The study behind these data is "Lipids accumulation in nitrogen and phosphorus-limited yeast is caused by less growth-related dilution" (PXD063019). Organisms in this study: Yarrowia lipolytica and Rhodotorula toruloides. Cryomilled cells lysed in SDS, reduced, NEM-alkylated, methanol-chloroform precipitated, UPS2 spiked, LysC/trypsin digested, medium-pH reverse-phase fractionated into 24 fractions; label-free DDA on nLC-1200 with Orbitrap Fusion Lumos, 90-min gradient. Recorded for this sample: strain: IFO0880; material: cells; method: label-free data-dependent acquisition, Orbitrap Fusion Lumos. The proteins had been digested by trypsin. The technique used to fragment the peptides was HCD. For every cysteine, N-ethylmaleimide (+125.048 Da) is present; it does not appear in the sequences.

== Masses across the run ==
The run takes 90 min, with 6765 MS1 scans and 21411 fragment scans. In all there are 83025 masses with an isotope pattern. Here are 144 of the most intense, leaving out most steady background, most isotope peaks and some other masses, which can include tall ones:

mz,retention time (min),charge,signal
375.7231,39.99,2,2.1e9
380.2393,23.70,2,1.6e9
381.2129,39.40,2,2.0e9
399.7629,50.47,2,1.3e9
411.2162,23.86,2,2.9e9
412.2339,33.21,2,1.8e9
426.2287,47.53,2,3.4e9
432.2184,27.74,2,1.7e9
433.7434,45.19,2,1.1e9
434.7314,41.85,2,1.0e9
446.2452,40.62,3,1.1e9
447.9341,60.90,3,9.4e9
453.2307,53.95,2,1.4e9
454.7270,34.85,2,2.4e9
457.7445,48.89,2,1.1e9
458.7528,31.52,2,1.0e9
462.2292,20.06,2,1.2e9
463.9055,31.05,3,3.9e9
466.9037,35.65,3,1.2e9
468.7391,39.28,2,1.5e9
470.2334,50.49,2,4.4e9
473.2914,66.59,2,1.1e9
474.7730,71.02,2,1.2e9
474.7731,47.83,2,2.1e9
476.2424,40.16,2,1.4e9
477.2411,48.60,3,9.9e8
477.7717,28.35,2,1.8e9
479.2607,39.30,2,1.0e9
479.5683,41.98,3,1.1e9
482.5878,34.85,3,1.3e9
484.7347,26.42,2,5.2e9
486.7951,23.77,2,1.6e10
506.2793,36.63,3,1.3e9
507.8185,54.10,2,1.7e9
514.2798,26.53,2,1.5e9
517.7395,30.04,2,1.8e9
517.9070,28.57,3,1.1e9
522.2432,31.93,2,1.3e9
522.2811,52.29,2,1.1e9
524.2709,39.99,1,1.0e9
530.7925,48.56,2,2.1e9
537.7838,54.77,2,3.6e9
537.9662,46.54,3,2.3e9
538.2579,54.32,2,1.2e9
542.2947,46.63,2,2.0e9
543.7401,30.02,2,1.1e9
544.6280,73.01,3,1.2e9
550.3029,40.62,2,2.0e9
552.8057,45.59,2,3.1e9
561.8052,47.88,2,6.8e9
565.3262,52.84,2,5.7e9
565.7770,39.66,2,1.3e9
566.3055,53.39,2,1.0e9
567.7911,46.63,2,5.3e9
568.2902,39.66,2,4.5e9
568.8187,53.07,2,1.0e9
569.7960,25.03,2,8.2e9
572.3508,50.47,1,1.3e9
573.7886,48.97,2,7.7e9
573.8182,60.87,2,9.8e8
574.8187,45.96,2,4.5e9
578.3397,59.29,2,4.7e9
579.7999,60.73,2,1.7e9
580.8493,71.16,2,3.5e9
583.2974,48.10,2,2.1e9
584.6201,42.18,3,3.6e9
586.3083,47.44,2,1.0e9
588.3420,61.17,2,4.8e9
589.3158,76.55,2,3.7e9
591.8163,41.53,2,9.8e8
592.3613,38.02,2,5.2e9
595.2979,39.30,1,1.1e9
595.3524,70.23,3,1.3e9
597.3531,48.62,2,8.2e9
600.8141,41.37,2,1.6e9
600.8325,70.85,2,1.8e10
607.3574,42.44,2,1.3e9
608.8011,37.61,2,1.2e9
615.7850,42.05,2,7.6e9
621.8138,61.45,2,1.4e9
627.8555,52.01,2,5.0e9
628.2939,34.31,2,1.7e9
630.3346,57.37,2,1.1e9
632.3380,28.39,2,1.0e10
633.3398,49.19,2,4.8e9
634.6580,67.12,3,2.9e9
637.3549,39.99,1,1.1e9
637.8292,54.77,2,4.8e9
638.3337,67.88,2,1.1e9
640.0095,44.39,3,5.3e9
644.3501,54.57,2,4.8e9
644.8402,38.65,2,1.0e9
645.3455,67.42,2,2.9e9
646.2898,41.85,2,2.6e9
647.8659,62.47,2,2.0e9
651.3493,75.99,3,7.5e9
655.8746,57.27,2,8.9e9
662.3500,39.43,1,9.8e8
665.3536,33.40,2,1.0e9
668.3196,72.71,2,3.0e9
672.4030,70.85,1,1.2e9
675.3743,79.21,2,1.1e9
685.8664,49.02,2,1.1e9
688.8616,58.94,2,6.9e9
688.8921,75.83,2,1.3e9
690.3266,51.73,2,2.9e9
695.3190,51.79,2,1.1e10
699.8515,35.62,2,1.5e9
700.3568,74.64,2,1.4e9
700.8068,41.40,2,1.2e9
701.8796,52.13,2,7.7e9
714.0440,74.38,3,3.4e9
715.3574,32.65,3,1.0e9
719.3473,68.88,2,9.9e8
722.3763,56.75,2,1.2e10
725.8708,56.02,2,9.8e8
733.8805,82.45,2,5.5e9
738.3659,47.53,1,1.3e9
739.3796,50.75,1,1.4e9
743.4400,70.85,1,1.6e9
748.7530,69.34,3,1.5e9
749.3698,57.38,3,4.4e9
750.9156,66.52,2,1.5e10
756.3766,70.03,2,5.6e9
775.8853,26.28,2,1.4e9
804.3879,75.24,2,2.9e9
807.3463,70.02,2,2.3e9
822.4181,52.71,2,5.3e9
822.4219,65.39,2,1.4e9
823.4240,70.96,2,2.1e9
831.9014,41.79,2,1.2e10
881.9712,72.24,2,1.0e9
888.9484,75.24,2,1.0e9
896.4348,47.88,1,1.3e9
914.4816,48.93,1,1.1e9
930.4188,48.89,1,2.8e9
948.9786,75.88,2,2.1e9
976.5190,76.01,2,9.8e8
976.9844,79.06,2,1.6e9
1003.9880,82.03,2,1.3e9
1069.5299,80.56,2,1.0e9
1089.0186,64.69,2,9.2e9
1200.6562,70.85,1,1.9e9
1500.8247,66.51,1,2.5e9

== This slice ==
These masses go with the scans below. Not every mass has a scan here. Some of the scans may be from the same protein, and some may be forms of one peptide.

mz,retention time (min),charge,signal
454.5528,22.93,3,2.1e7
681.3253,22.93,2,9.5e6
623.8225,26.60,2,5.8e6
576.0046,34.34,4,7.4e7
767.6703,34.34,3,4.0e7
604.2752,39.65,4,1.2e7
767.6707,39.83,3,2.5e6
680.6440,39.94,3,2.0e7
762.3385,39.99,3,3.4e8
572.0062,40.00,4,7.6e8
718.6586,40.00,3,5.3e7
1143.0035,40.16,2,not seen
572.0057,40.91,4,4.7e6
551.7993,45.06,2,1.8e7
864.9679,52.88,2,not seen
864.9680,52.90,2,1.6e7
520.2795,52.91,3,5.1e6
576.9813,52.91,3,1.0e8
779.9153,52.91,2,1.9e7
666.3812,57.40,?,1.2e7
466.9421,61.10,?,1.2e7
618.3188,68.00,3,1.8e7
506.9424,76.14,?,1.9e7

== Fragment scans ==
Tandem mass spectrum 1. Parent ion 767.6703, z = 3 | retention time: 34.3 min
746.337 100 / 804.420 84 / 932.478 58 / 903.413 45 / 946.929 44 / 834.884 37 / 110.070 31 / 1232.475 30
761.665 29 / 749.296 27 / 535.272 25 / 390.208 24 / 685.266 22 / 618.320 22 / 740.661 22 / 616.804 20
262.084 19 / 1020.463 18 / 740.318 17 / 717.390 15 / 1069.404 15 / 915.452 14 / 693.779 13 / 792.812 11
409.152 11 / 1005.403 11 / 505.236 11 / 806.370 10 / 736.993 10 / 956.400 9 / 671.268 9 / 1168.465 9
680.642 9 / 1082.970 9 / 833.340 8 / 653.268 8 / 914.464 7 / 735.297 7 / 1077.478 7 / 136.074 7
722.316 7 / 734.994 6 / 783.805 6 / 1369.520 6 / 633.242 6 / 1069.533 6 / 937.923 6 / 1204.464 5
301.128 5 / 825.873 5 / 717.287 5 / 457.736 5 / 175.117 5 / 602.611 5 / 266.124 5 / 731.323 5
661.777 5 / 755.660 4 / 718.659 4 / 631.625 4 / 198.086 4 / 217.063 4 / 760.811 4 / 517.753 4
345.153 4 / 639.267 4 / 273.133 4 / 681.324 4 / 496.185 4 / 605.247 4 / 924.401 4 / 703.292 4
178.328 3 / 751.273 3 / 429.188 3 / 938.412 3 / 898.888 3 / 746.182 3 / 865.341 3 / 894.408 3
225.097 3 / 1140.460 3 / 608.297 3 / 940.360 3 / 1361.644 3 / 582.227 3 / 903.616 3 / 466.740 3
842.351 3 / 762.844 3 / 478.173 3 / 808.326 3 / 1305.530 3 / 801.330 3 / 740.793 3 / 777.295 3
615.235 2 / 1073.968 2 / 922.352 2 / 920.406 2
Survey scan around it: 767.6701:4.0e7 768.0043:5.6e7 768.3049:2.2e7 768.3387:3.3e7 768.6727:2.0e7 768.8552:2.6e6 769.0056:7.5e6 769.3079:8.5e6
Matched peaks: 110.07 Imm-H | 136.07 Imm-Y | 175.12 y1 | 198.09 b2-CH4SO | 225.10 SH internal | 262.08 b2 | 266.12 HQ internal | 273.13 YH-CO internal | 301.13 YH internal | 345.15 b3-CH4SO | 390.21 y3 | 409.15 b3 | 429.19 YHQ internal | 457.74 y8-H2O²⁺ | 466.74 y8²⁺ | 478.17 b4-H2O | 496.19 b4 | 505.24 y4 | 535.27 y9²⁺ | 605.25 a5 | 615.24 b5-H2O | 616.80 y10²⁺ | 618.32 y5 | 631.63 y16³⁺ | 633.24 b5 | 680.64 y17³⁺ | 681.32 y11²⁺ | 685.27 b11²⁺ | 717.39 y6 | 718.66 y18³⁺ | 746.34 p-CH4SO³⁺ | 749.30 b12²⁺ | 761.67 p-H2O³⁺ | 777.30 b7 | 783.81 b13-H2O²⁺ | 792.81 b13²⁺ | 804.42 y7 | 806.37 y13²⁺ | 825.87 y14-H2O²⁺ | 833.34 b14-H2O²⁺ | 834.88 y14²⁺ | 842.35 b14²⁺ | 894.41 y15-H2O²⁺ | 898.89 b15²⁺ | 903.41 y15²⁺ | 914.46 y8-H2O | 915.45 y8-NH3 | 922.35 b8-H2O | 932.48 y8 | 937.92 y16-H2O²⁺ | 938.41 y16-NH3²⁺ | 940.36 b8 | 946.93 y16²⁺ | 956.40 b16²⁺ | 1005.40 b9-CH4SO | 1020.46 y17²⁺ | 1069.40 b9 | 1069.53 y9 | 1077.48 y18²⁺ | 1168.47 b10-CH4SO | 1204.46 a10 | 1232.48 b10 | 1305.53 b11-CH4SO | 1361.64 y11 | 1369.52 b11
Call: M(+15.99)NFSHGSYEYHQSVIDNTR (confident)
Protein: Pyruvate kinase (FGENESH: predicted gene_3.225, A0A0K3CAL1)

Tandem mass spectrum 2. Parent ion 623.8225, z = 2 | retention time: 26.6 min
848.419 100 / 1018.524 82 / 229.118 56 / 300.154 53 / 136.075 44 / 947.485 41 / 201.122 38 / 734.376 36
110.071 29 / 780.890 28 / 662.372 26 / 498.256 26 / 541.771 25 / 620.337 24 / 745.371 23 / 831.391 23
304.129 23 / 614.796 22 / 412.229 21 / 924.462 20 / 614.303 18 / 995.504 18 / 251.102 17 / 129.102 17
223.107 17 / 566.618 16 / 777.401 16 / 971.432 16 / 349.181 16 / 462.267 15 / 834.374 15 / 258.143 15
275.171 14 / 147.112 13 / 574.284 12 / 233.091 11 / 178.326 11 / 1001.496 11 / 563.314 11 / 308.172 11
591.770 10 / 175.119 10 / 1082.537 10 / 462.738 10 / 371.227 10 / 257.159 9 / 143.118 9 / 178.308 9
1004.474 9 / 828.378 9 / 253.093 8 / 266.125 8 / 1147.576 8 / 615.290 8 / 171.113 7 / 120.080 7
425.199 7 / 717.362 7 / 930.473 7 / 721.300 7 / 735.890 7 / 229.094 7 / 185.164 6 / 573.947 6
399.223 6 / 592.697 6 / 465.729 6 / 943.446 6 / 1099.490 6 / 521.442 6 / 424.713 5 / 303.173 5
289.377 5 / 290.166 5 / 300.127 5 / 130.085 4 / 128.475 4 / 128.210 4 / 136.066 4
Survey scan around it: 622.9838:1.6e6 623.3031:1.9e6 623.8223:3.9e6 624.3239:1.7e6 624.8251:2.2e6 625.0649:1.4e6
Matched peaks: 143.12 AV-CO internal | 171.11 AV internal | 175.12 y1 | 201.12 a2 | 229.09 NN internal | 229.12 b2 | 300.15 b3 | 349.18 y3 | 371.23 a4 | 399.22 b4 | 424.71 y8²⁺ | 462.27 y4 | 465.73 y9-NH3²⁺ | 563.31 y5 | 574.28 y11²⁺ | 620.34 y6 | 734.38 y7 | 831.39 y8-NH3 | 848.42 y8 | 947.49 y9 | 1001.50 y10-NH3 | 1018.52 y10 | 1147.58 y11
Call: VEAVNNGTLSSR (confident)
Protein: Pyruvate kinase (FGENESH: predicted gene_3.225, A0A0K3CAL1)

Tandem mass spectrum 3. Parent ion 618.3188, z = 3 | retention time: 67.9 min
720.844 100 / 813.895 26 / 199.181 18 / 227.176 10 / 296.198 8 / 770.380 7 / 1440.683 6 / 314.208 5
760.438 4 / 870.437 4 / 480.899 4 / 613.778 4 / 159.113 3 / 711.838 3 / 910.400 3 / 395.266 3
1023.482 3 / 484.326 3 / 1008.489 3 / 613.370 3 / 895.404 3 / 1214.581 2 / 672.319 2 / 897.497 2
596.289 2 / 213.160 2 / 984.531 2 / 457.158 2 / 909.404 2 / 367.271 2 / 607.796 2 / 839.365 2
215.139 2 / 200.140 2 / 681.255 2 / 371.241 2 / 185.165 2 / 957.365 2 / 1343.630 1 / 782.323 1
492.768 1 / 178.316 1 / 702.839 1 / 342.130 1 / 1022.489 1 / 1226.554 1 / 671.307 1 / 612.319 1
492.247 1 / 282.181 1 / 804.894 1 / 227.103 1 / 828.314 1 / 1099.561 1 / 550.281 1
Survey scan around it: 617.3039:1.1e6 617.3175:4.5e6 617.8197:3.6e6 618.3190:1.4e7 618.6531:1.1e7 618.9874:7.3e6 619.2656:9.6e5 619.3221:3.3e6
Matched peaks: 199.18 a2 | 215.14 y2 | 227.10 PE internal | 227.18 b2 | 296.20 b3-H2O | 314.21 b3 | 342.13 PED internal | 371.24 y3 | 395.27 b4-H2O | 457.16 PEDD internal | 484.33 y4 | 492.77 y8²⁺ | 550.28 y9²⁺ | 607.80 y10²⁺ | 612.32 p-H2O³⁺ | 613.37 y5 | 672.32 y11²⁺ | 711.84 y12-H2O²⁺ | 720.84 y12²⁺ | 760.44 y6 | 770.38 y13²⁺ | 804.89 y14-H2O²⁺ | 813.90 y14²⁺ | 870.44 y15²⁺ | 897.50 y7 | 984.53 y8 | 1099.56 y9 | 1214.58 y10 | 1343.63 y11 | 1440.68 y12
Call: ILSVPEDDSHFELRPV (confident)
Protein: Pyruvate kinase (FGENESH: predicted gene_3.225, A0A0K3CAL1)

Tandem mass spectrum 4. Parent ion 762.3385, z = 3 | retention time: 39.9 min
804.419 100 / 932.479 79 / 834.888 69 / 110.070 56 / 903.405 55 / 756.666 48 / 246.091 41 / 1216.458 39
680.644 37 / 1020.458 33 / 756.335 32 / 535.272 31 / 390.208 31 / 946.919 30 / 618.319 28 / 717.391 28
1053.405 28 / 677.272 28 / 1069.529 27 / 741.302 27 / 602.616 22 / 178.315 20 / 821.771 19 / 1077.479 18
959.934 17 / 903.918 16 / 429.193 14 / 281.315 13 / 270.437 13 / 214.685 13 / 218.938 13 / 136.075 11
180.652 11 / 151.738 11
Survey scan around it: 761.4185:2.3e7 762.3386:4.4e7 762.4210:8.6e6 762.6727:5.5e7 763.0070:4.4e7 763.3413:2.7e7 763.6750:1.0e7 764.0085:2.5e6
Against scan 1, this peptide measures about 16.00 Da lighter. Shared peaks include scan 1's y9, y9²⁺, y14²⁺, y15²⁺, y16²⁺, y17²⁺, y17³⁺ and y18²⁺. Moved by the same mass, divided by the ion's charge: that scan's b2 to 246.09, b9 to 1053.41, b10 to 1216.46, b11²⁺ to 677.27, b12²⁺ to 741.30.
Matched peaks: 110.07 Imm-H | 136.08 Imm-Y | 246.09 b2 | 390.21 y3 | 535.27 y9²⁺ | 618.32 y5 | 677.27 b11²⁺ | 680.64 y17³⁺ | 717.39 y6 | 741.30 b12²⁺ | 756.34 p-H2O³⁺ | 756.67 p-NH3³⁺ | 804.42 y7 | 834.89 y14²⁺ | 903.41 y15²⁺ | 932.48 y8 | 946.92 y16²⁺ | 1020.46 y17²⁺ | 1053.41 b9 | 1069.53 y9 | 1077.48 y18²⁺ | 1216.46 b10
Call: MNFSHGSYEYHQSVIDNTR (confident)
Protein: Pyruvate kinase (FGENESH: predicted gene_3.225, A0A0K3CAL1)

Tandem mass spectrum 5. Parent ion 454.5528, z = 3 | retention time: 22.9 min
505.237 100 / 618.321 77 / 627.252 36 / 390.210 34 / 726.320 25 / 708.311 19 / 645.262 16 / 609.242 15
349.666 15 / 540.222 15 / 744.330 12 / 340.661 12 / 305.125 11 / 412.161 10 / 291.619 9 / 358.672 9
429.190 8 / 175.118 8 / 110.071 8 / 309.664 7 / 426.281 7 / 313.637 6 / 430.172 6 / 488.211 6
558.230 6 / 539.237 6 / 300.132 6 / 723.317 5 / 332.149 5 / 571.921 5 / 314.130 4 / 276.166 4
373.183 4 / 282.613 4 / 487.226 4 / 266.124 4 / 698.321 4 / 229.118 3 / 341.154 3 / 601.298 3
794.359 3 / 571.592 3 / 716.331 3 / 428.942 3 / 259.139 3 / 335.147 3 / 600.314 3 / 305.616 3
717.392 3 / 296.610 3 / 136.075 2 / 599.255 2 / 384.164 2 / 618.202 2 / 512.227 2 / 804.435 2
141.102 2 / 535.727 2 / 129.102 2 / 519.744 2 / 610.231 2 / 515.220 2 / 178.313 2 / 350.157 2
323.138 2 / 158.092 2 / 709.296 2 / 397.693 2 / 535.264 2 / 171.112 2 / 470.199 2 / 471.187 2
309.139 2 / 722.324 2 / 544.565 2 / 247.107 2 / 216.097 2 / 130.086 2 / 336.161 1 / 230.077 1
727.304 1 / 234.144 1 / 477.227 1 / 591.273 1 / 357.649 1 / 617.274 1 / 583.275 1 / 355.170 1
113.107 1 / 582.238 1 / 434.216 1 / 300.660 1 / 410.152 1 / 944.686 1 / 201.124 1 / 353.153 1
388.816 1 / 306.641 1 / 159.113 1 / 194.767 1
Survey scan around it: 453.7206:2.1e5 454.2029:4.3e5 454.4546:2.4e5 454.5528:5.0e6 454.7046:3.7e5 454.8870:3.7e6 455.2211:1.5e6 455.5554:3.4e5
Relative to scan 4, this peptide measures about 923.36 Da lighter. The peaks in common include that scan's y3, y5 and y6.
Matched peaks: 110.07 Imm-H | 136.08 Imm-Y | 158.09 y1-NH3 | 175.12 y1 | 201.12 ID-CO internal | 216.10 QS internal | 229.12 ID internal | 230.08 DN internal | 259.14 y2-NH3 | 266.12 HQ internal | 276.17 y2 | 300.66 y5-H2O²⁺ | 309.66 y5²⁺ | 314.13 b5-H2O²⁺ | 323.14 b5²⁺ | 373.18 y3-NH3 | 390.21 y3 | 412.16 b3-H2O | 429.19 YHQ internal | 430.17 b3 | 487.23 y4-H2O | 488.21 y4-NH3 | 505.24 y4 | 540.22 b4-H2O | 558.23 b4 | 600.31 y5-H2O | 601.30 y5-NH3 | 618.32 y5 | 627.25 b5-H2O | 645.26 b5 | 716.33 a6 | 717.39 y6 | 726.32 b6-H2O | 727.30 b6-NH3 | 744.33 b6
Call: EYHQSVIDNTR (confident)
Protein: Pyruvate kinase (FGENESH: predicted gene_3.225, A0A0K3CAL1)

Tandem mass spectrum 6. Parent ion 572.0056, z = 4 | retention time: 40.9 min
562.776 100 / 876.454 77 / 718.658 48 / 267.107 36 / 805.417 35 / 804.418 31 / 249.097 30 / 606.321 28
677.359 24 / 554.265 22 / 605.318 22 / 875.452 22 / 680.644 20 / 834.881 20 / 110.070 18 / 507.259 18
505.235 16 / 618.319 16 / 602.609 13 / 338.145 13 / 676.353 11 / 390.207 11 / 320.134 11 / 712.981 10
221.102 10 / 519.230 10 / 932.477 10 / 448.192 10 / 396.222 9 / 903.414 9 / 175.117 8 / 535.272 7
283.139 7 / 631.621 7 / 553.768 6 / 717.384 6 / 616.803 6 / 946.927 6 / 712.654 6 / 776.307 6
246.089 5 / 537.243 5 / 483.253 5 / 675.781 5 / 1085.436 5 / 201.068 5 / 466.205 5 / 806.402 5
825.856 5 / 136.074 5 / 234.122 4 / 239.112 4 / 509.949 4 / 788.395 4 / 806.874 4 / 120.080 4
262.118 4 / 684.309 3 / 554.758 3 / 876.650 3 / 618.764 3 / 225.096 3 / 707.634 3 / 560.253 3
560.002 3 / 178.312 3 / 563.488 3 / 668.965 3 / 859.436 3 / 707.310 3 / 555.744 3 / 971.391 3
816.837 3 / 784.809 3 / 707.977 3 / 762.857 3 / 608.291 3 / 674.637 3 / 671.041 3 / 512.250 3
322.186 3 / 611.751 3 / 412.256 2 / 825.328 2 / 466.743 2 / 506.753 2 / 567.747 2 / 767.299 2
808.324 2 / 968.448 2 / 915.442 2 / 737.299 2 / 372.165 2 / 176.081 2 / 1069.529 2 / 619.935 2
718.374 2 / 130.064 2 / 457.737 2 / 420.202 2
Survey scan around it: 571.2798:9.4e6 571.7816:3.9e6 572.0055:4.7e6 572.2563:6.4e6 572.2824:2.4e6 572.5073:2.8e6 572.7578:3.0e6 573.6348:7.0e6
The same neutral mass as scan 4, in a different charge state. Recurring here: scan 4's y7, y8, y9, y9²⁺, y14²⁺, y15²⁺, y16²⁺ and y17³⁺.
Matched peaks: 110.07 Imm-H | 120.08 Imm-F | 136.07 Imm-Y | 175.12 y1 | 246.09 b2 | 372.17 FSH internal | 390.21 y3 | 457.74 y8-H2O²⁺ | 466.74 y8²⁺ | 505.24 y4 | 535.27 y9²⁺ | 567.75 p-NH3⁴⁺ | 602.61 y15³⁺ | 608.29 y10-NH3²⁺ | 616.80 y10²⁺ | 618.32 y5 | 631.62 y16³⁺ | 680.64 y17³⁺ | 717.38 y6 | 718.66 y18³⁺ | 762.86 y12²⁺ | 776.31 b13-NH3²⁺ | 784.81 b13²⁺ | 804.42 y7 | 834.88 y14²⁺ | 903.41 y15²⁺ | 915.44 y8-NH3 | 932.48 y8 | 946.93 y16²⁺ | 1069.53 y9
Call: MNFSHGSYEYHQSVIDNTR (confident)
Protein: Pyruvate kinase (FGENESH: predicted gene_3.225, A0A0K3CAL1)

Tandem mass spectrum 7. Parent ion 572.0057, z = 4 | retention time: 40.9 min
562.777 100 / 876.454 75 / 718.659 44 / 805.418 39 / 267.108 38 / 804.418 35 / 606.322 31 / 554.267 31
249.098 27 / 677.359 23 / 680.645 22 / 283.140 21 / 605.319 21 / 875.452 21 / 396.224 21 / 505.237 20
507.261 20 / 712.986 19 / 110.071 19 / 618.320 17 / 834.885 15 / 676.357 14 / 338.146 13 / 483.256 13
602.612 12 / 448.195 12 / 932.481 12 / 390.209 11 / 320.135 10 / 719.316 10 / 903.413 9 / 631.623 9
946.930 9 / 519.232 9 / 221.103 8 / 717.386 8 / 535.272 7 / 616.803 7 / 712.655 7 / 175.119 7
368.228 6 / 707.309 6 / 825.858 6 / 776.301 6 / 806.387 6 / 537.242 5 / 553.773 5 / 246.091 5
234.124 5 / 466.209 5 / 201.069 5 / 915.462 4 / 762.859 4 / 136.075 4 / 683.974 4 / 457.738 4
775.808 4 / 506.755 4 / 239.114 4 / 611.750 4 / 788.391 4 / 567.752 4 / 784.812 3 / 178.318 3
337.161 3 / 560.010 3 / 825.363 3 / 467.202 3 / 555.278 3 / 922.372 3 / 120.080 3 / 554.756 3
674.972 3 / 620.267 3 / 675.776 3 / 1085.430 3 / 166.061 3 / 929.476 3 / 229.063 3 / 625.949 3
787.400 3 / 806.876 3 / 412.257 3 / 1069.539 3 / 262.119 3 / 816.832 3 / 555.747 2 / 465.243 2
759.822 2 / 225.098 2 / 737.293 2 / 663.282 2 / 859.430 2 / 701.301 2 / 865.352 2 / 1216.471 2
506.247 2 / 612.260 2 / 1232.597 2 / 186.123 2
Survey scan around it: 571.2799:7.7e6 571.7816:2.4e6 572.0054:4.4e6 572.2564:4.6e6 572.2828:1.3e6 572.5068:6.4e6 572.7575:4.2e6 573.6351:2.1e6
Same neutral mass as scan 4, in a different charge state. The peaks in common include scan 4's y7, y8, y9, y9²⁺, y14²⁺, y15²⁺, y16²⁺ and y17³⁺.
Matched peaks: 110.07 Imm-H | 120.08 Imm-F | 136.08 Imm-Y | 175.12 y1 | 229.06 b2-NH3 | 246.09 b2 | 390.21 y3 | 457.74 y8-H2O²⁺ | 505.24 y4 | 535.27 y9²⁺ | 567.75 p-NH3⁴⁺ | 602.61 y15³⁺ | 616.80 y10²⁺ | 618.32 y5 | 631.62 y16³⁺ | 680.65 y17³⁺ | 717.39 y6 | 718.66 y18³⁺ | 762.86 y12²⁺ | 775.81 b13-H2O²⁺ | 776.30 b13-NH3²⁺ | 784.81 b13²⁺ | 787.40 y7-NH3 | 804.42 y7 | 834.89 y14²⁺ | 903.41 y15²⁺ | 915.46 y8-NH3 | 932.48 y8 | 946.93 y16²⁺ | 1069.54 y9 | 1216.47 b10 | 1232.60 y10
Call: MNFSHGSYEYHQSVIDNTR (confident)
Protein: Pyruvate kinase (FGENESH: predicted gene_3.225, A0A0K3CAL1)

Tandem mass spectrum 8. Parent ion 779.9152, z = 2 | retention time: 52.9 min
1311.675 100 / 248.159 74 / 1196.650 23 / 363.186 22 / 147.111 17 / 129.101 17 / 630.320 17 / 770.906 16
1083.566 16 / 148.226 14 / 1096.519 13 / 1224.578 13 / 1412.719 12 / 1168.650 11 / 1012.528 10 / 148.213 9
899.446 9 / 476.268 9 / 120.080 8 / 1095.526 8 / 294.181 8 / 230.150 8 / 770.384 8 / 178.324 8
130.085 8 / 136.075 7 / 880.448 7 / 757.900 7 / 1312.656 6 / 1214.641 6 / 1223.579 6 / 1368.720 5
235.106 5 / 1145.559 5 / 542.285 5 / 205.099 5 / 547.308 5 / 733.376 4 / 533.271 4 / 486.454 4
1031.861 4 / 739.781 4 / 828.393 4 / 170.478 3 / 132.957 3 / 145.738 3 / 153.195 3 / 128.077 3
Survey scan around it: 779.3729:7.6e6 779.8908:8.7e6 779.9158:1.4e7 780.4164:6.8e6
Matched peaks: 129.10 y1-H2O | 130.09 y1-NH3 | 147.11 y1 | 205.10 a2 | 230.15 y2-H2O | 248.16 y2 | 363.19 y3 | 476.27 y4 | 533.27 b11-H2O²⁺ | 542.29 b11²⁺ | 547.31 y5 | 770.91 p-H2O²⁺ | 828.39 b8 | 899.45 b9 | 1012.53 b10 | 1083.57 b11 | 1168.65 a12 | 1196.65 b12 | 1311.68 b13 | 1412.72 b14
Call: TMGEGRPVAIALDTK (confident)
Protein: Pyruvate kinase (FGENESH: predicted gene_3.225, A0A0K3CAL1)

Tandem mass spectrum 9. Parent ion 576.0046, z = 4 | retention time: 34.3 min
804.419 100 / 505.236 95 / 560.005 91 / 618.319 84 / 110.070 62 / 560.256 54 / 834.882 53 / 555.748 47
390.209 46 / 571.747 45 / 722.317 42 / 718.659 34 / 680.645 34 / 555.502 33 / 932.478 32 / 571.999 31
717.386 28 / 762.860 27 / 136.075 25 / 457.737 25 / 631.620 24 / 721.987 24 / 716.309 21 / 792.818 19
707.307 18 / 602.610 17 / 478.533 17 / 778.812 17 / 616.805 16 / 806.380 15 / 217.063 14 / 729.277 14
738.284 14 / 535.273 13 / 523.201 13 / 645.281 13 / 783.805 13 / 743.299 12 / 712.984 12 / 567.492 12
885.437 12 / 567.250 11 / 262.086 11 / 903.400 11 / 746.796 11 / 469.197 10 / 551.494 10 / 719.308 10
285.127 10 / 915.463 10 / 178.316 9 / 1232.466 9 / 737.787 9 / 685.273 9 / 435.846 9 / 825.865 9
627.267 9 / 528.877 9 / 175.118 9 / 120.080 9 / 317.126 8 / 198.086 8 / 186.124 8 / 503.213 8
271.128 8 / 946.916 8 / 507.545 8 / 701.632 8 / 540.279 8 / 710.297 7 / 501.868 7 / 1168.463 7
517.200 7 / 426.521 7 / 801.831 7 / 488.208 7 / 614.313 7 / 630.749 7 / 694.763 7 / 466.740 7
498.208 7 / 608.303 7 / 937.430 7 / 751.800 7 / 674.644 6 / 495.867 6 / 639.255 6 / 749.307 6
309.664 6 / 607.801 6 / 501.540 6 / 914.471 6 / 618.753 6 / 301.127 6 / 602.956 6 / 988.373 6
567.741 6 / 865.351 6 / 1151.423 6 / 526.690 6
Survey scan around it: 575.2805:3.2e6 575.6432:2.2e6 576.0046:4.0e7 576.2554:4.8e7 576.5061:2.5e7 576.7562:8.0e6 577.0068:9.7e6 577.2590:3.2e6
The same neutral mass as scan 1, in a different charge state and at about the same time. Shared peaks include that scan's y8²⁺, y9²⁺, y10²⁺, y13²⁺, y14²⁺, y16³⁺, y17³⁺ and y18³⁺.
Matched peaks: 110.07 Imm-H | 120.08 Imm-F | 136.08 Imm-Y | 175.12 y1 | 198.09 b2-CH4SO | 262.09 b2 | 301.13 YH internal | 309.66 y5²⁺ | 317.13 b5²⁺ | 390.21 y3 | 457.74 y8-H2O²⁺ | 466.74 y8²⁺ | 488.21 y4-NH3 | 505.24 y4 | 526.69 b9-NH3²⁺ | 528.88 b13³⁺ | 535.27 y9²⁺ | 560.01 p-CH4SO⁴⁺ | 560.26 p-CH4SO⁴⁺ iso1 | 571.75 p-NH3⁴⁺ | 572.00 p-NH3⁴⁺ iso1 | 602.61 y15³⁺ | 607.80 y10-H2O²⁺ | 608.30 y10-H2O²⁺ iso1 | 616.81 y10²⁺ | 618.32 y5 | 631.62 y16³⁺ | 680.65 y17³⁺ | 685.27 b11²⁺ | 717.39 y6 | 718.66 y18³⁺ | 762.86 y12²⁺ | 783.81 b13-H2O²⁺ | 792.82 b13²⁺ | 804.42 y7 | 806.38 y13²⁺ | 834.88 y14²⁺ | 914.47 y8-H2O | 915.46 y8-NH3 | 932.48 y8 | 1168.46 b10-CH4SO | 1232.47 b10
Call: M(+15.99)NFSHGSYEYHQSVIDNTR (confident)
Protein: Pyruvate kinase (FGENESH: predicted gene_3.225, A0A0K3CAL1)

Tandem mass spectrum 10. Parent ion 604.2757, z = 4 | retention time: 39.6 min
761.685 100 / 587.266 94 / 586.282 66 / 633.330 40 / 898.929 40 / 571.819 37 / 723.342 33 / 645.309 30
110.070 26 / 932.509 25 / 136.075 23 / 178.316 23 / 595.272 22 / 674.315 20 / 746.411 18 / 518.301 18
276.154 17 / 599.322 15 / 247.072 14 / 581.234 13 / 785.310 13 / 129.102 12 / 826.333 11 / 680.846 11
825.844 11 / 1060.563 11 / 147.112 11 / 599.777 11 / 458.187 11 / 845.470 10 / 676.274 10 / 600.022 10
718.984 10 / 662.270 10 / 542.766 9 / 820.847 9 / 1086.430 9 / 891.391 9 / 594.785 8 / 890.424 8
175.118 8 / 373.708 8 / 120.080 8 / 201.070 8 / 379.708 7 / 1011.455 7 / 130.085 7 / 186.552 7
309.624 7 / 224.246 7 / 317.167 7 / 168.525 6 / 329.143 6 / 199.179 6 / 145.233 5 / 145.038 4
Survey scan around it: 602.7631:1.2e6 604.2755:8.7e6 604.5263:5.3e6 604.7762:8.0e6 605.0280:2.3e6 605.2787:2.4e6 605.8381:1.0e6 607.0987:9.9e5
Matched peaks: 110.07 Imm-H | 120.08 Imm-F | 129.10 y1-H2O | 130.09 y1-NH3 | 136.08 Imm-Y | 147.11 y1 | 247.07 b2 | 309.62 b5²⁺ | 317.17 y5²⁺ | 373.71 y6²⁺ | 518.30 y4 | 599.32 y10²⁺ | 599.78 p-H2O⁴⁺ | 600.02 p-NH3⁴⁺ | 633.33 y5 | 645.31 y16³⁺ | 674.32 y17³⁺ | 680.85 y11²⁺ | 723.34 y18³⁺ | 746.41 y6 | 761.69 y19³⁺ | 785.31 b13²⁺ | 825.84 b14-H2O²⁺ | 826.33 b14-NH3²⁺ | 845.47 y7 | 890.42 y15-NH3²⁺ | 891.39 b15²⁺ | 898.93 y15²⁺ | 932.51 y8 | 1060.56 y9
Call: MN(+0.98)FSHGSYEYHQSVIDNTRK (confident)
Protein: Pyruvate kinase (FGENESH: predicted gene_3.225, A0A0K3CAL1)

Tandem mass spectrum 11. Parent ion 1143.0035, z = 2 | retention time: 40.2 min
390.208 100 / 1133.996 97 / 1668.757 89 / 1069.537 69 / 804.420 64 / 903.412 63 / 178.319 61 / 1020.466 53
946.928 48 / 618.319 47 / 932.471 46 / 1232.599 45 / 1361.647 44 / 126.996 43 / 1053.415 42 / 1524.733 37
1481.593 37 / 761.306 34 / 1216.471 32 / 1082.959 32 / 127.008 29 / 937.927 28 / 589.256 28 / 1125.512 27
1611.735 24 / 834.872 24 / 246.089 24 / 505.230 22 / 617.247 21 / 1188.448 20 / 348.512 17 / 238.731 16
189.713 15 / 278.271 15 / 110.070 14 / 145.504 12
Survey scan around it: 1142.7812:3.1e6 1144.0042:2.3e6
The same neutral mass as scan 6, in a different charge state. The peaks in common include scan 6's y4, y5, y7, y8, y9, y14²⁺, y15²⁺ and y16²⁺.
Matched peaks: 110.07 Imm-H | 246.09 b2 | 390.21 y3 | 505.23 y4 | 589.26 a5 | 617.25 b5 | 618.32 y5 | 761.31 b7 | 804.42 y7 | 834.87 y14²⁺ | 903.41 y15²⁺ | 932.47 y8 | 937.93 y16-H2O²⁺ | 946.93 y16²⁺ | 1020.47 y17²⁺ | 1053.42 b9 | 1069.54 y9 | 1134.00 p-H2O²⁺ | 1216.47 b10 | 1232.60 y10 | 1361.65 y11 | 1481.59 b12 | 1611.74 y13 | 1668.76 y14
Call: MNFSHGSYEYHQSVIDNTR (confident)
Protein: Pyruvate kinase (FGENESH: predicted gene_3.225, A0A0K3CAL1)

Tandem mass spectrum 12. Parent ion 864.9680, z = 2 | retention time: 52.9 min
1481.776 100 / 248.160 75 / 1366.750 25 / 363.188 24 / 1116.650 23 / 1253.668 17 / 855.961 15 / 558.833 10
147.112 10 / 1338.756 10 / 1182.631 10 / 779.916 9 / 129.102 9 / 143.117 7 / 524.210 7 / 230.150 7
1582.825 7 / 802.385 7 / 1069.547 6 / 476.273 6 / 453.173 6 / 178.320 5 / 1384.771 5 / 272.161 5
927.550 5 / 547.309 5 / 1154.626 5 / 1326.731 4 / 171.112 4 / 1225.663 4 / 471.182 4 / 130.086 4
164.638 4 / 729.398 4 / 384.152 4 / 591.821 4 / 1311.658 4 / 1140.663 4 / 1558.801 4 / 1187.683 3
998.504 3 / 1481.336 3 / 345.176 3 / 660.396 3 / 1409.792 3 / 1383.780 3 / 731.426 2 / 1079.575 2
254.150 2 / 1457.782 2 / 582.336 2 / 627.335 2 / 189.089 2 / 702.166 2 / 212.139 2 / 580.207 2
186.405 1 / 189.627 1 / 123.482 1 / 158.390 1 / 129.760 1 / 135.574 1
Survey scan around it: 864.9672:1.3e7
Compared with scan 8, this peptide measures about 170.11 Da heavier. The two peak together, so the shorter may have broken off the longer in the ion source. The peaks in common include that scan's y1, y2, y3, y4 and y5. Moved by the same mass, divided by the ion's charge: that scan's b8 to 998.50 (b10 here), b9 to 1069.55 (b11 here), b10 to 1182.63 (b12 here), b11 to 1253.67 (b13 here), b11²⁺ to 627.34 (b13²⁺ here).
Matched peaks: 129.10 y1-H2O | 130.09 y1-NH3 | 143.12 a2 | 147.11 y1 | 171.11 b2 | 230.15 y2-H2O | 248.16 y2 | 254.15 b3-H2O | 272.16 b3 | 345.18 y3-H2O | 363.19 y3 | 476.27 y4 | 547.31 y5 | 591.82 b12²⁺ | 627.34 b13²⁺ | 660.40 y6 | 729.40 y14²⁺ | 731.43 y7 | 779.92 y15²⁺ | 802.39 b8 | 855.96 p-H2O²⁺ | 927.55 y9 | 998.50 b10 | 1069.55 b11 | 1140.66 y11 | 1182.63 b12 | 1253.67 b13 | 1326.73 y13 | 1338.76 a14 | 1366.75 b14 | 1457.78 y14 | 1481.78 b15 | 1582.83 b16
Call: AVTMGEGRPVAIALDTK (confident)
Protein: Pyruvate kinase (FGENESH: predicted gene_3.225, A0A0K3CAL1)

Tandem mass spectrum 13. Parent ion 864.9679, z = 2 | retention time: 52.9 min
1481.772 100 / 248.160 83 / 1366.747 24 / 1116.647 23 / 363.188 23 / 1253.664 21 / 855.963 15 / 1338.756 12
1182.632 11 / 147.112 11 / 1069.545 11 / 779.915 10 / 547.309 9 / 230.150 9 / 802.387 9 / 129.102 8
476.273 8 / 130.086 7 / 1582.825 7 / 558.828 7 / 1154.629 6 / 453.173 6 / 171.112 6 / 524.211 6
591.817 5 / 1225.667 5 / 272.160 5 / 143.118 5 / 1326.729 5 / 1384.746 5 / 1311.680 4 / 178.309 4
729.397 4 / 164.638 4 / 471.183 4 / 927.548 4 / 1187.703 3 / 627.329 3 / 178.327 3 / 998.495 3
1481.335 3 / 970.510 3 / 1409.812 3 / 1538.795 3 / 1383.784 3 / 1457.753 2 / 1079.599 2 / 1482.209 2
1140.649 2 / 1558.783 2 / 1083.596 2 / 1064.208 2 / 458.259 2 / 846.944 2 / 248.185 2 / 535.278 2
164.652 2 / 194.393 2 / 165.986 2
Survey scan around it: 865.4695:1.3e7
The same precursor as scan 12 and at about the same time. Shared peaks include scan 12's y2, y3, y4, y5, y9, y13, y14²⁺ and y15²⁺.
Matched peaks: 129.10 y1-H2O | 130.09 y1-NH3 | 143.12 a2 | 147.11 y1 | 171.11 b2 | 230.15 y2-H2O | 248.16 y2 | 272.16 b3 | 363.19 y3 | 458.26 y4-H2O | 476.27 y4 | 535.28 b11²⁺ | 547.31 y5 | 591.82 b12²⁺ | 627.33 b13²⁺ | 729.40 y14²⁺ | 779.92 y15²⁺ | 802.39 b8 | 855.96 p-H2O²⁺ | 927.55 y9 | 970.51 a10 | 998.50 b10 | 1069.55 b11 | 1154.63 a12 | 1182.63 b12 | 1225.67 a13 | 1253.66 b13 | 1326.73 y13 | 1338.76 a14 | 1366.75 b14 | 1481.77 b15 | 1582.83 b16
Call: AVTMGEGRPVAIALDTK (confident)
Protein: Pyruvate kinase (FGENESH: predicted gene_3.225, A0A0K3CAL1)

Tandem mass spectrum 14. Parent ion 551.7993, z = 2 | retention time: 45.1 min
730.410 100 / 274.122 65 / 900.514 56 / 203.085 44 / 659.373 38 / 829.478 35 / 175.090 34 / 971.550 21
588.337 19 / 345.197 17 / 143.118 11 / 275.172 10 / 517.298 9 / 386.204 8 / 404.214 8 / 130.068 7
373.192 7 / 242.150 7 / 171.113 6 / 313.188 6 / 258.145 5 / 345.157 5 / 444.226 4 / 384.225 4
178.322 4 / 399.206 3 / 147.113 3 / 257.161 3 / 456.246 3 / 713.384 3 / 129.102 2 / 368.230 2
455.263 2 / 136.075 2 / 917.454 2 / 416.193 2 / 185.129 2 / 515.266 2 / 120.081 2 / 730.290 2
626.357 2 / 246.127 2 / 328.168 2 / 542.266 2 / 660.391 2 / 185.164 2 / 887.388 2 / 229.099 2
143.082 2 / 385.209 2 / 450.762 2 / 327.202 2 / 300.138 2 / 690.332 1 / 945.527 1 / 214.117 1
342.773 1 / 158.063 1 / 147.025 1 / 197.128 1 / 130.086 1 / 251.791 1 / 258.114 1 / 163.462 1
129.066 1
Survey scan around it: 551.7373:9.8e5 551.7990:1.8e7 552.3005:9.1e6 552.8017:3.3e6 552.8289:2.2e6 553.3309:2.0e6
Matched peaks: 129.10 y1-H2O | 130.09 y1-NH3 | 143.08 AA internal | 143.12 AV-CO internal | 147.11 y1 | 171.11 AV internal | 175.09 a2 | 185.13 AL internal | 203.09 b2 | 214.12 AAA internal | 242.15 AAV internal | 246.13 a3 | 257.16 y2-H2O | 258.15 y2-NH3 | 274.12 b3 | 275.17 y2 | 313.19 AAVA internal | 327.20 AAAL internal | 345.20 a4 | 373.19 b4 | 385.21 AALE internal | 386.20 y3-H2O | 404.21 y3 | 444.23 b5 | 450.76 y9²⁺ | 515.27 b6 | 517.30 y4 | 588.34 y5 | 659.37 y6 | 713.38 y7-NH3 | 730.41 y7 | 829.48 y8 | 900.51 y9 | 971.55 y10
Call: MAAVAAALEQK (confident)
Protein: Pyruvate kinase (FGENESH: predicted gene_3.225, A0A0K3CAL1)

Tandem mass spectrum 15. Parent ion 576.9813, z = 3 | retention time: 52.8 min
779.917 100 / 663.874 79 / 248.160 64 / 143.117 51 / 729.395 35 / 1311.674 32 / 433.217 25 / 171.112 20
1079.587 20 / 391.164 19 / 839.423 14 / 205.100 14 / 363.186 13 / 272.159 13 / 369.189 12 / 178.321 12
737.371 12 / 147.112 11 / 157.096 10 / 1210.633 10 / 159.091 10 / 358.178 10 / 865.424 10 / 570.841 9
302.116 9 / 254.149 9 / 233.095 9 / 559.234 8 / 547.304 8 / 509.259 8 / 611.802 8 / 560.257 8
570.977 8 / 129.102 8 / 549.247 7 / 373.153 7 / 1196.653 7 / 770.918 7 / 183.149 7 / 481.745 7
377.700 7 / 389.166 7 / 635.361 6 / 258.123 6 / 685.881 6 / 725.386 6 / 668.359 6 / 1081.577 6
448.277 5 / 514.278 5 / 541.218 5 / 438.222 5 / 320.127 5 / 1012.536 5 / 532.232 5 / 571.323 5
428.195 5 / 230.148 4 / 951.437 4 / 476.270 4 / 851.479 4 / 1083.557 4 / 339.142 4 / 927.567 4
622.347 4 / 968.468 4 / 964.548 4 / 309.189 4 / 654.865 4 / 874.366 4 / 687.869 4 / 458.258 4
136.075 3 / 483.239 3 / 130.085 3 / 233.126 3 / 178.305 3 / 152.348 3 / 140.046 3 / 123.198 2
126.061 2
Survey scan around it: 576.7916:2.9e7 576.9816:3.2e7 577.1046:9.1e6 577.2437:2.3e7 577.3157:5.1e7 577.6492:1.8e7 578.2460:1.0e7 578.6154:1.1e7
The same neutral mass as scan 12, at another charge and at about the same time. The peaks in common include scan 12's y1, y2, y3, y4, y5, y9, y14²⁺ and y15²⁺.
Matched peaks: 129.10 y1-H2O | 130.09 y1-NH3 | 143.12 a2 | 147.11 y1 | 171.11 b2 | 205.10 TM-CO internal | 230.15 y2-H2O | 233.10 TM internal | 248.16 y2 | 254.15 b3-H2O | 272.16 b3 | 363.19 y3 | 458.26 y4-H2O | 476.27 y4 | 547.30 y5 | 570.84 y11²⁺ | 570.98 p-H2O³⁺ | 635.36 y12²⁺ | 654.87 y13-H2O²⁺ | 663.87 y13²⁺ | 729.40 y14²⁺ | 770.92 y15-H2O²⁺ | 779.92 y15²⁺ | 927.57 y9
Call: AVTMGEGRPVAIALDTK (confident)
Protein: Pyruvate kinase (FGENESH: predicted gene_3.225, A0A0K3CAL1)

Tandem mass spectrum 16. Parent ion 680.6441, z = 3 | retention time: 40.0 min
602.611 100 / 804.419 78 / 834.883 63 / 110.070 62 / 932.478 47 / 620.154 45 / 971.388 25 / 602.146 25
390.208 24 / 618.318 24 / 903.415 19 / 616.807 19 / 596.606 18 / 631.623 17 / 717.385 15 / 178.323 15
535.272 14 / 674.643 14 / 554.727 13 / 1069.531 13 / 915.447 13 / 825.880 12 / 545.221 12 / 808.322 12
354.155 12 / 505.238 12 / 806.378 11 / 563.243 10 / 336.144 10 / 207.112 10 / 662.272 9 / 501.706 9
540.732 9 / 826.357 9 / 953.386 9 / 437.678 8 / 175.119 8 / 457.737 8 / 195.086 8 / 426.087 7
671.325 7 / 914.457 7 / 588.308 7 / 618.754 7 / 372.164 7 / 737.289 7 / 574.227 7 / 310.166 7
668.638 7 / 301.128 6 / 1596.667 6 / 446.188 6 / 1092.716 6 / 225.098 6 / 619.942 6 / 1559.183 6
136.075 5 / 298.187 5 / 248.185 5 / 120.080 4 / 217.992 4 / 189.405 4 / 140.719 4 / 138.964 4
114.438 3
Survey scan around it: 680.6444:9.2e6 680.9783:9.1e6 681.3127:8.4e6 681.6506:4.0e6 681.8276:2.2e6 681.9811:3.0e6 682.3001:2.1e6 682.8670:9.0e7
Compared with scan 11, this peptide measures about 245.08 Da lighter. Shared peaks include that scan's y3, y4, y5, y7, y8, y9, y14²⁺ and y15²⁺. Shifted by that mass: scan 11's b5 to 372.16 (b3 here), b9 to 808.32 (b7 here), b10 to 971.39 (b8 here).
Matched peaks: 110.07 Imm-H | 120.08 Imm-F | 136.08 Imm-Y | 175.12 y1 | 195.09 HG internal | 207.11 a2 | 225.10 SH internal | 301.13 YH internal | 354.16 b3-H2O | 372.16 b3 | 390.21 y3 | 457.74 y8-H2O²⁺ | 505.24 y4 | 535.27 y9²⁺ | 554.73 b9²⁺ | 602.61 y15³⁺ | 616.81 y10²⁺ | 618.32 y5 | 618.75 b10²⁺ | 631.62 y16³⁺ | 662.27 b11²⁺ | 674.64 p-H2O³⁺ | 717.39 y6 | 804.42 y7 | 806.38 y13²⁺ | 808.32 b7 | 825.88 y14-H2O²⁺ | 834.88 y14²⁺ | 903.42 y15²⁺ | 914.46 y8-H2O | 915.45 y8-NH3 | 932.48 y8 | 953.39 b8-H2O | 971.39 b8 | 1069.53 y9
Call: FSHGSYEYHQSVIDNTR (confident)
Protein: Pyruvate kinase (FGENESH: predicted gene_3.225, A0A0K3CAL1)

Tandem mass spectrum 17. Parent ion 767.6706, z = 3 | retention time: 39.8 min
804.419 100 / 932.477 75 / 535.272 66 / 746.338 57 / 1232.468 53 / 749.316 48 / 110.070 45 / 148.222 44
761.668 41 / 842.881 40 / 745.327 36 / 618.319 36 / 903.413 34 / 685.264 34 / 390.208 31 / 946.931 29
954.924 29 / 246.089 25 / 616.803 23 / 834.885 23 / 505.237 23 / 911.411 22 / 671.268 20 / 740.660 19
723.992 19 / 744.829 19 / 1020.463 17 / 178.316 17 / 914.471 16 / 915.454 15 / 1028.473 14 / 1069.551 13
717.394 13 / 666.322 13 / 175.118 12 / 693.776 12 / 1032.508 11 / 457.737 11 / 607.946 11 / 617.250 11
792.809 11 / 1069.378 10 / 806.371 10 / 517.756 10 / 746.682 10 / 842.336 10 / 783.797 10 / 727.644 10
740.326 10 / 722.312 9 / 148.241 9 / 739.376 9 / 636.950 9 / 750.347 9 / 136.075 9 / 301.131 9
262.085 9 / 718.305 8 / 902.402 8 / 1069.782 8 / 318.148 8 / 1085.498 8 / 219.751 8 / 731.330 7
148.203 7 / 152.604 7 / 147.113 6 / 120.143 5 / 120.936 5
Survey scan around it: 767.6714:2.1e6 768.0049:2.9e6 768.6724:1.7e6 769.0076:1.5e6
The same neutral mass as scan 9, at another charge, but 6 min later. The peaks in common include scan 9's y5, y6, y7, y8, y9²⁺, y10²⁺, y13²⁺ and y14²⁺.
Matched peaks: 110.07 Imm-H | 136.08 Imm-Y | 175.12 y1 | 262.09 b2 | 301.13 YH internal | 390.21 y3 | 457.74 y8-H2O²⁺ | 505.24 y4 | 535.27 y9²⁺ | 616.80 y10²⁺ | 618.32 y5 | 685.26 b11²⁺ | 717.39 y6 | 746.34 p-CH4SO³⁺ | 761.67 p-H2O³⁺ | 783.80 b13-H2O²⁺ | 792.81 b13²⁺ | 804.42 y7 | 806.37 y13²⁺ | 834.89 y14²⁺ | 842.34 b14²⁺ | 903.41 y15²⁺ | 914.47 y8-H2O | 915.45 y8-NH3 | 932.48 y8 | 946.93 y16²⁺ | 1020.46 y17²⁺ | 1232.47 b10
Call: M(+15.99)NFSHGSYEYHQSVIDNTR (confident)
Protein: Pyruvate kinase (FGENESH: predicted gene_3.225, A0A0K3CAL1)

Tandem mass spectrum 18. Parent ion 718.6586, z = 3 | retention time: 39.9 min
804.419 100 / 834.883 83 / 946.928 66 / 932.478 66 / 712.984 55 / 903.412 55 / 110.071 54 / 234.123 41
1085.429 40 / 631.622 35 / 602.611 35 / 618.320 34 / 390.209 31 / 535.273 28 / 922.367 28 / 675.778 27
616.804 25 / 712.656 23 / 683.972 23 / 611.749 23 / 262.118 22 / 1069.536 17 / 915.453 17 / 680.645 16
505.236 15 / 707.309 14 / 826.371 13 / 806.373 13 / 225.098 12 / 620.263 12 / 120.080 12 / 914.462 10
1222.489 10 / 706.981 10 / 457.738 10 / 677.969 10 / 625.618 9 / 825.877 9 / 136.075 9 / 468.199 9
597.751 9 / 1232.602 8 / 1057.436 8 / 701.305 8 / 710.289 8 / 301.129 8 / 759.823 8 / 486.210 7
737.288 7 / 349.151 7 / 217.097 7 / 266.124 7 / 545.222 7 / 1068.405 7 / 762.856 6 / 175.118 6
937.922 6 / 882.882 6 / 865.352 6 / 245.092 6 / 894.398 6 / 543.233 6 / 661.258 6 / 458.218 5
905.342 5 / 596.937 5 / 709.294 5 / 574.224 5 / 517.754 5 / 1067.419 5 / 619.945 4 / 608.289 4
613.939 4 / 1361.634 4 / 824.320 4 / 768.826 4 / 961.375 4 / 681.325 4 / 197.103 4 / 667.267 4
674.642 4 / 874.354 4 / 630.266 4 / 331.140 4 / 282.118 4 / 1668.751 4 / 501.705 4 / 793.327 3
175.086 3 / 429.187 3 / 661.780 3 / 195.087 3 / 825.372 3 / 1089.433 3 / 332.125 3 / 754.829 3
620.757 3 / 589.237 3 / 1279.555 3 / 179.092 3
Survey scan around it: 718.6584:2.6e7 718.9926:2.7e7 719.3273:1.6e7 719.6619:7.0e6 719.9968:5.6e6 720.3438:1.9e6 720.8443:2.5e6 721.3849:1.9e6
Relative to scan 16, the neutral mass is about 114.04 Da heavier. Recurring here: that scan's y9, y9²⁺, y10²⁺, y13²⁺, y14²⁺, y15²⁺, y15³⁺ and y16³⁺. Moved by the same mass, divided by the ion's charge: that scan's b3 to 486.21 (b4 here), b7 to 922.37 (b8 here), b8 to 1085.43 (b9 here), b9²⁺ to 611.75 (b10²⁺ here), b10²⁺ to 675.78 (b11²⁺ here).
Matched peaks: 110.07 Imm-H | 120.08 Imm-F | 136.08 Imm-Y | 175.12 y1 | 195.09 HG internal | 197.10 SH-CO internal | 225.10 SH internal | 234.12 a2 | 245.09 b2-NH3 | 262.12 b2 | 266.12 HQ internal | 282.12 SHG internal | 301.13 YH internal | 331.14 b3-H2O | 332.13 b3-NH3 | 349.15 b3 | 390.21 y3 | 429.19 YHQ internal | 457.74 y8-H2O²⁺ | 468.20 b4-H2O | 486.21 b4 | 505.24 y4 | 535.27 y9²⁺ | 543.23 b5 | 602.61 y15³⁺ | 608.29 y10-NH3²⁺ | 611.75 b10²⁺ | 616.80 y10²⁺ | 618.32 y5 | 630.27 b6 | 631.62 y16³⁺ | 667.27 b11-NH3²⁺ | 675.78 b11²⁺ | 680.65 y17³⁺ | 681.33 y11²⁺ | 710.29 b12-H2O²⁺ | 712.66 p-H2O³⁺ | 712.98 p-NH3³⁺ | 759.82 b13-H2O²⁺ | 762.86 y12²⁺ | 768.83 b13²⁺ | 793.33 b7 | 804.42 y7 | 806.37 y13²⁺ | 825.37 b14²⁺ | 825.88 y14-H2O²⁺ | 826.37 y14-NH3²⁺ | 834.88 y14²⁺ | 882.88 b15²⁺ | 903.41 y15²⁺ | 905.34 b8-NH3 | 914.46 y8-H2O | 915.45 y8-NH3 | 922.37 b8 | 932.48 y8 | 937.92 y16-H2O²⁺ | 946.93 y16²⁺ | 1057.44 a9 | 1067.42 b9-H2O | 1068.41 b9-NH3 | 1069.54 y9 | 1085.43 b9 | 1222.49 b10 | 1232.60 y10 | 1361.63 y11 | 1668.75 y14
Call: NFSHGSYEYHQSVIDNTR (confident)
Protein: Pyruvate kinase (FGENESH: predicted gene_3.225, A0A0K3CAL1)

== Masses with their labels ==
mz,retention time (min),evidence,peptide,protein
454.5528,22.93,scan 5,EYHQSVIDNTR,Pyruvate kinase (A0A0K3CAL1)
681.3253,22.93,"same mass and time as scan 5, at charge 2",EYHQSVIDNTR,Pyruvate kinase (A0A0K3CAL1)
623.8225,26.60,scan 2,VEAVNNGTLSSR,Pyruvate kinase (A0A0K3CAL1)
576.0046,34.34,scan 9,M(+15.99)NFSHGSYEYHQSVIDNTR,Pyruvate kinase (A0A0K3CAL1)
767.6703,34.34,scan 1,M(+15.99)NFSHGSYEYHQSVIDNTR,Pyruvate kinase (A0A0K3CAL1)
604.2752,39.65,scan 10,MN(+0.98)FSHGSYEYHQSVIDNTRK,Pyruvate kinase (A0A0K3CAL1)
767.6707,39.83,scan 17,M(+15.99)NFSHGSYEYHQSVIDNTR,Pyruvate kinase (A0A0K3CAL1)
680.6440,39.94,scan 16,FSHGSYEYHQSVIDNTR,Pyruvate kinase (A0A0K3CAL1)
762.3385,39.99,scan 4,MNFSHGSYEYHQSVIDNTR,Pyruvate kinase (A0A0K3CAL1)
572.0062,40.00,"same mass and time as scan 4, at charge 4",MNFSHGSYEYHQSVIDNTR,Pyruvate kinase (A0A0K3CAL1)
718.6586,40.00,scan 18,NFSHGSYEYHQSVIDNTR,Pyruvate kinase (A0A0K3CAL1)
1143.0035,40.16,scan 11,MNFSHGSYEYHQSVIDNTR,Pyruvate kinase (A0A0K3CAL1)
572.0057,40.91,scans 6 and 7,MNFSHGSYEYHQSVIDNTR,Pyruvate kinase (A0A0K3CAL1)
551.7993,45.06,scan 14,MAAVAAALEQK,Pyruvate kinase (A0A0K3CAL1)
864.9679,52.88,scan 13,AVTMGEGRPVAIALDTK,Pyruvate kinase (A0A0K3CAL1)
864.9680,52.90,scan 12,AVTMGEGRPVAIALDTK,Pyruvate kinase (A0A0K3CAL1)
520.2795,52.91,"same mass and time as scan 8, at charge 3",TMGEGRPVAIALDTK,Pyruvate kinase (A0A0K3CAL1)
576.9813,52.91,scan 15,AVTMGEGRPVAIALDTK,Pyruvate kinase (A0A0K3CAL1)
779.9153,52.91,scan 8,TMGEGRPVAIALDTK,Pyruvate kinase (A0A0K3CAL1)
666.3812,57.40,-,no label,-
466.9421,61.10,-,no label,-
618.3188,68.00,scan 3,ILSVPEDDSHFELRPV,Pyruvate kinase (A0A0K3CAL1)
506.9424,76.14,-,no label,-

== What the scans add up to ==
- Scans 1, 2, 3, 4, 5, 6, 7, 8, 9, 10, 11, 12, 13, 14, 15, 16, 17 and 18: 10 peptides of Pyruvate kinase (FGENESH: predicted gene_3.225, A0A0K3CAL1). These scans cover residues 64-100, 178-189, 397-407 and 513-528 of its 529 residues.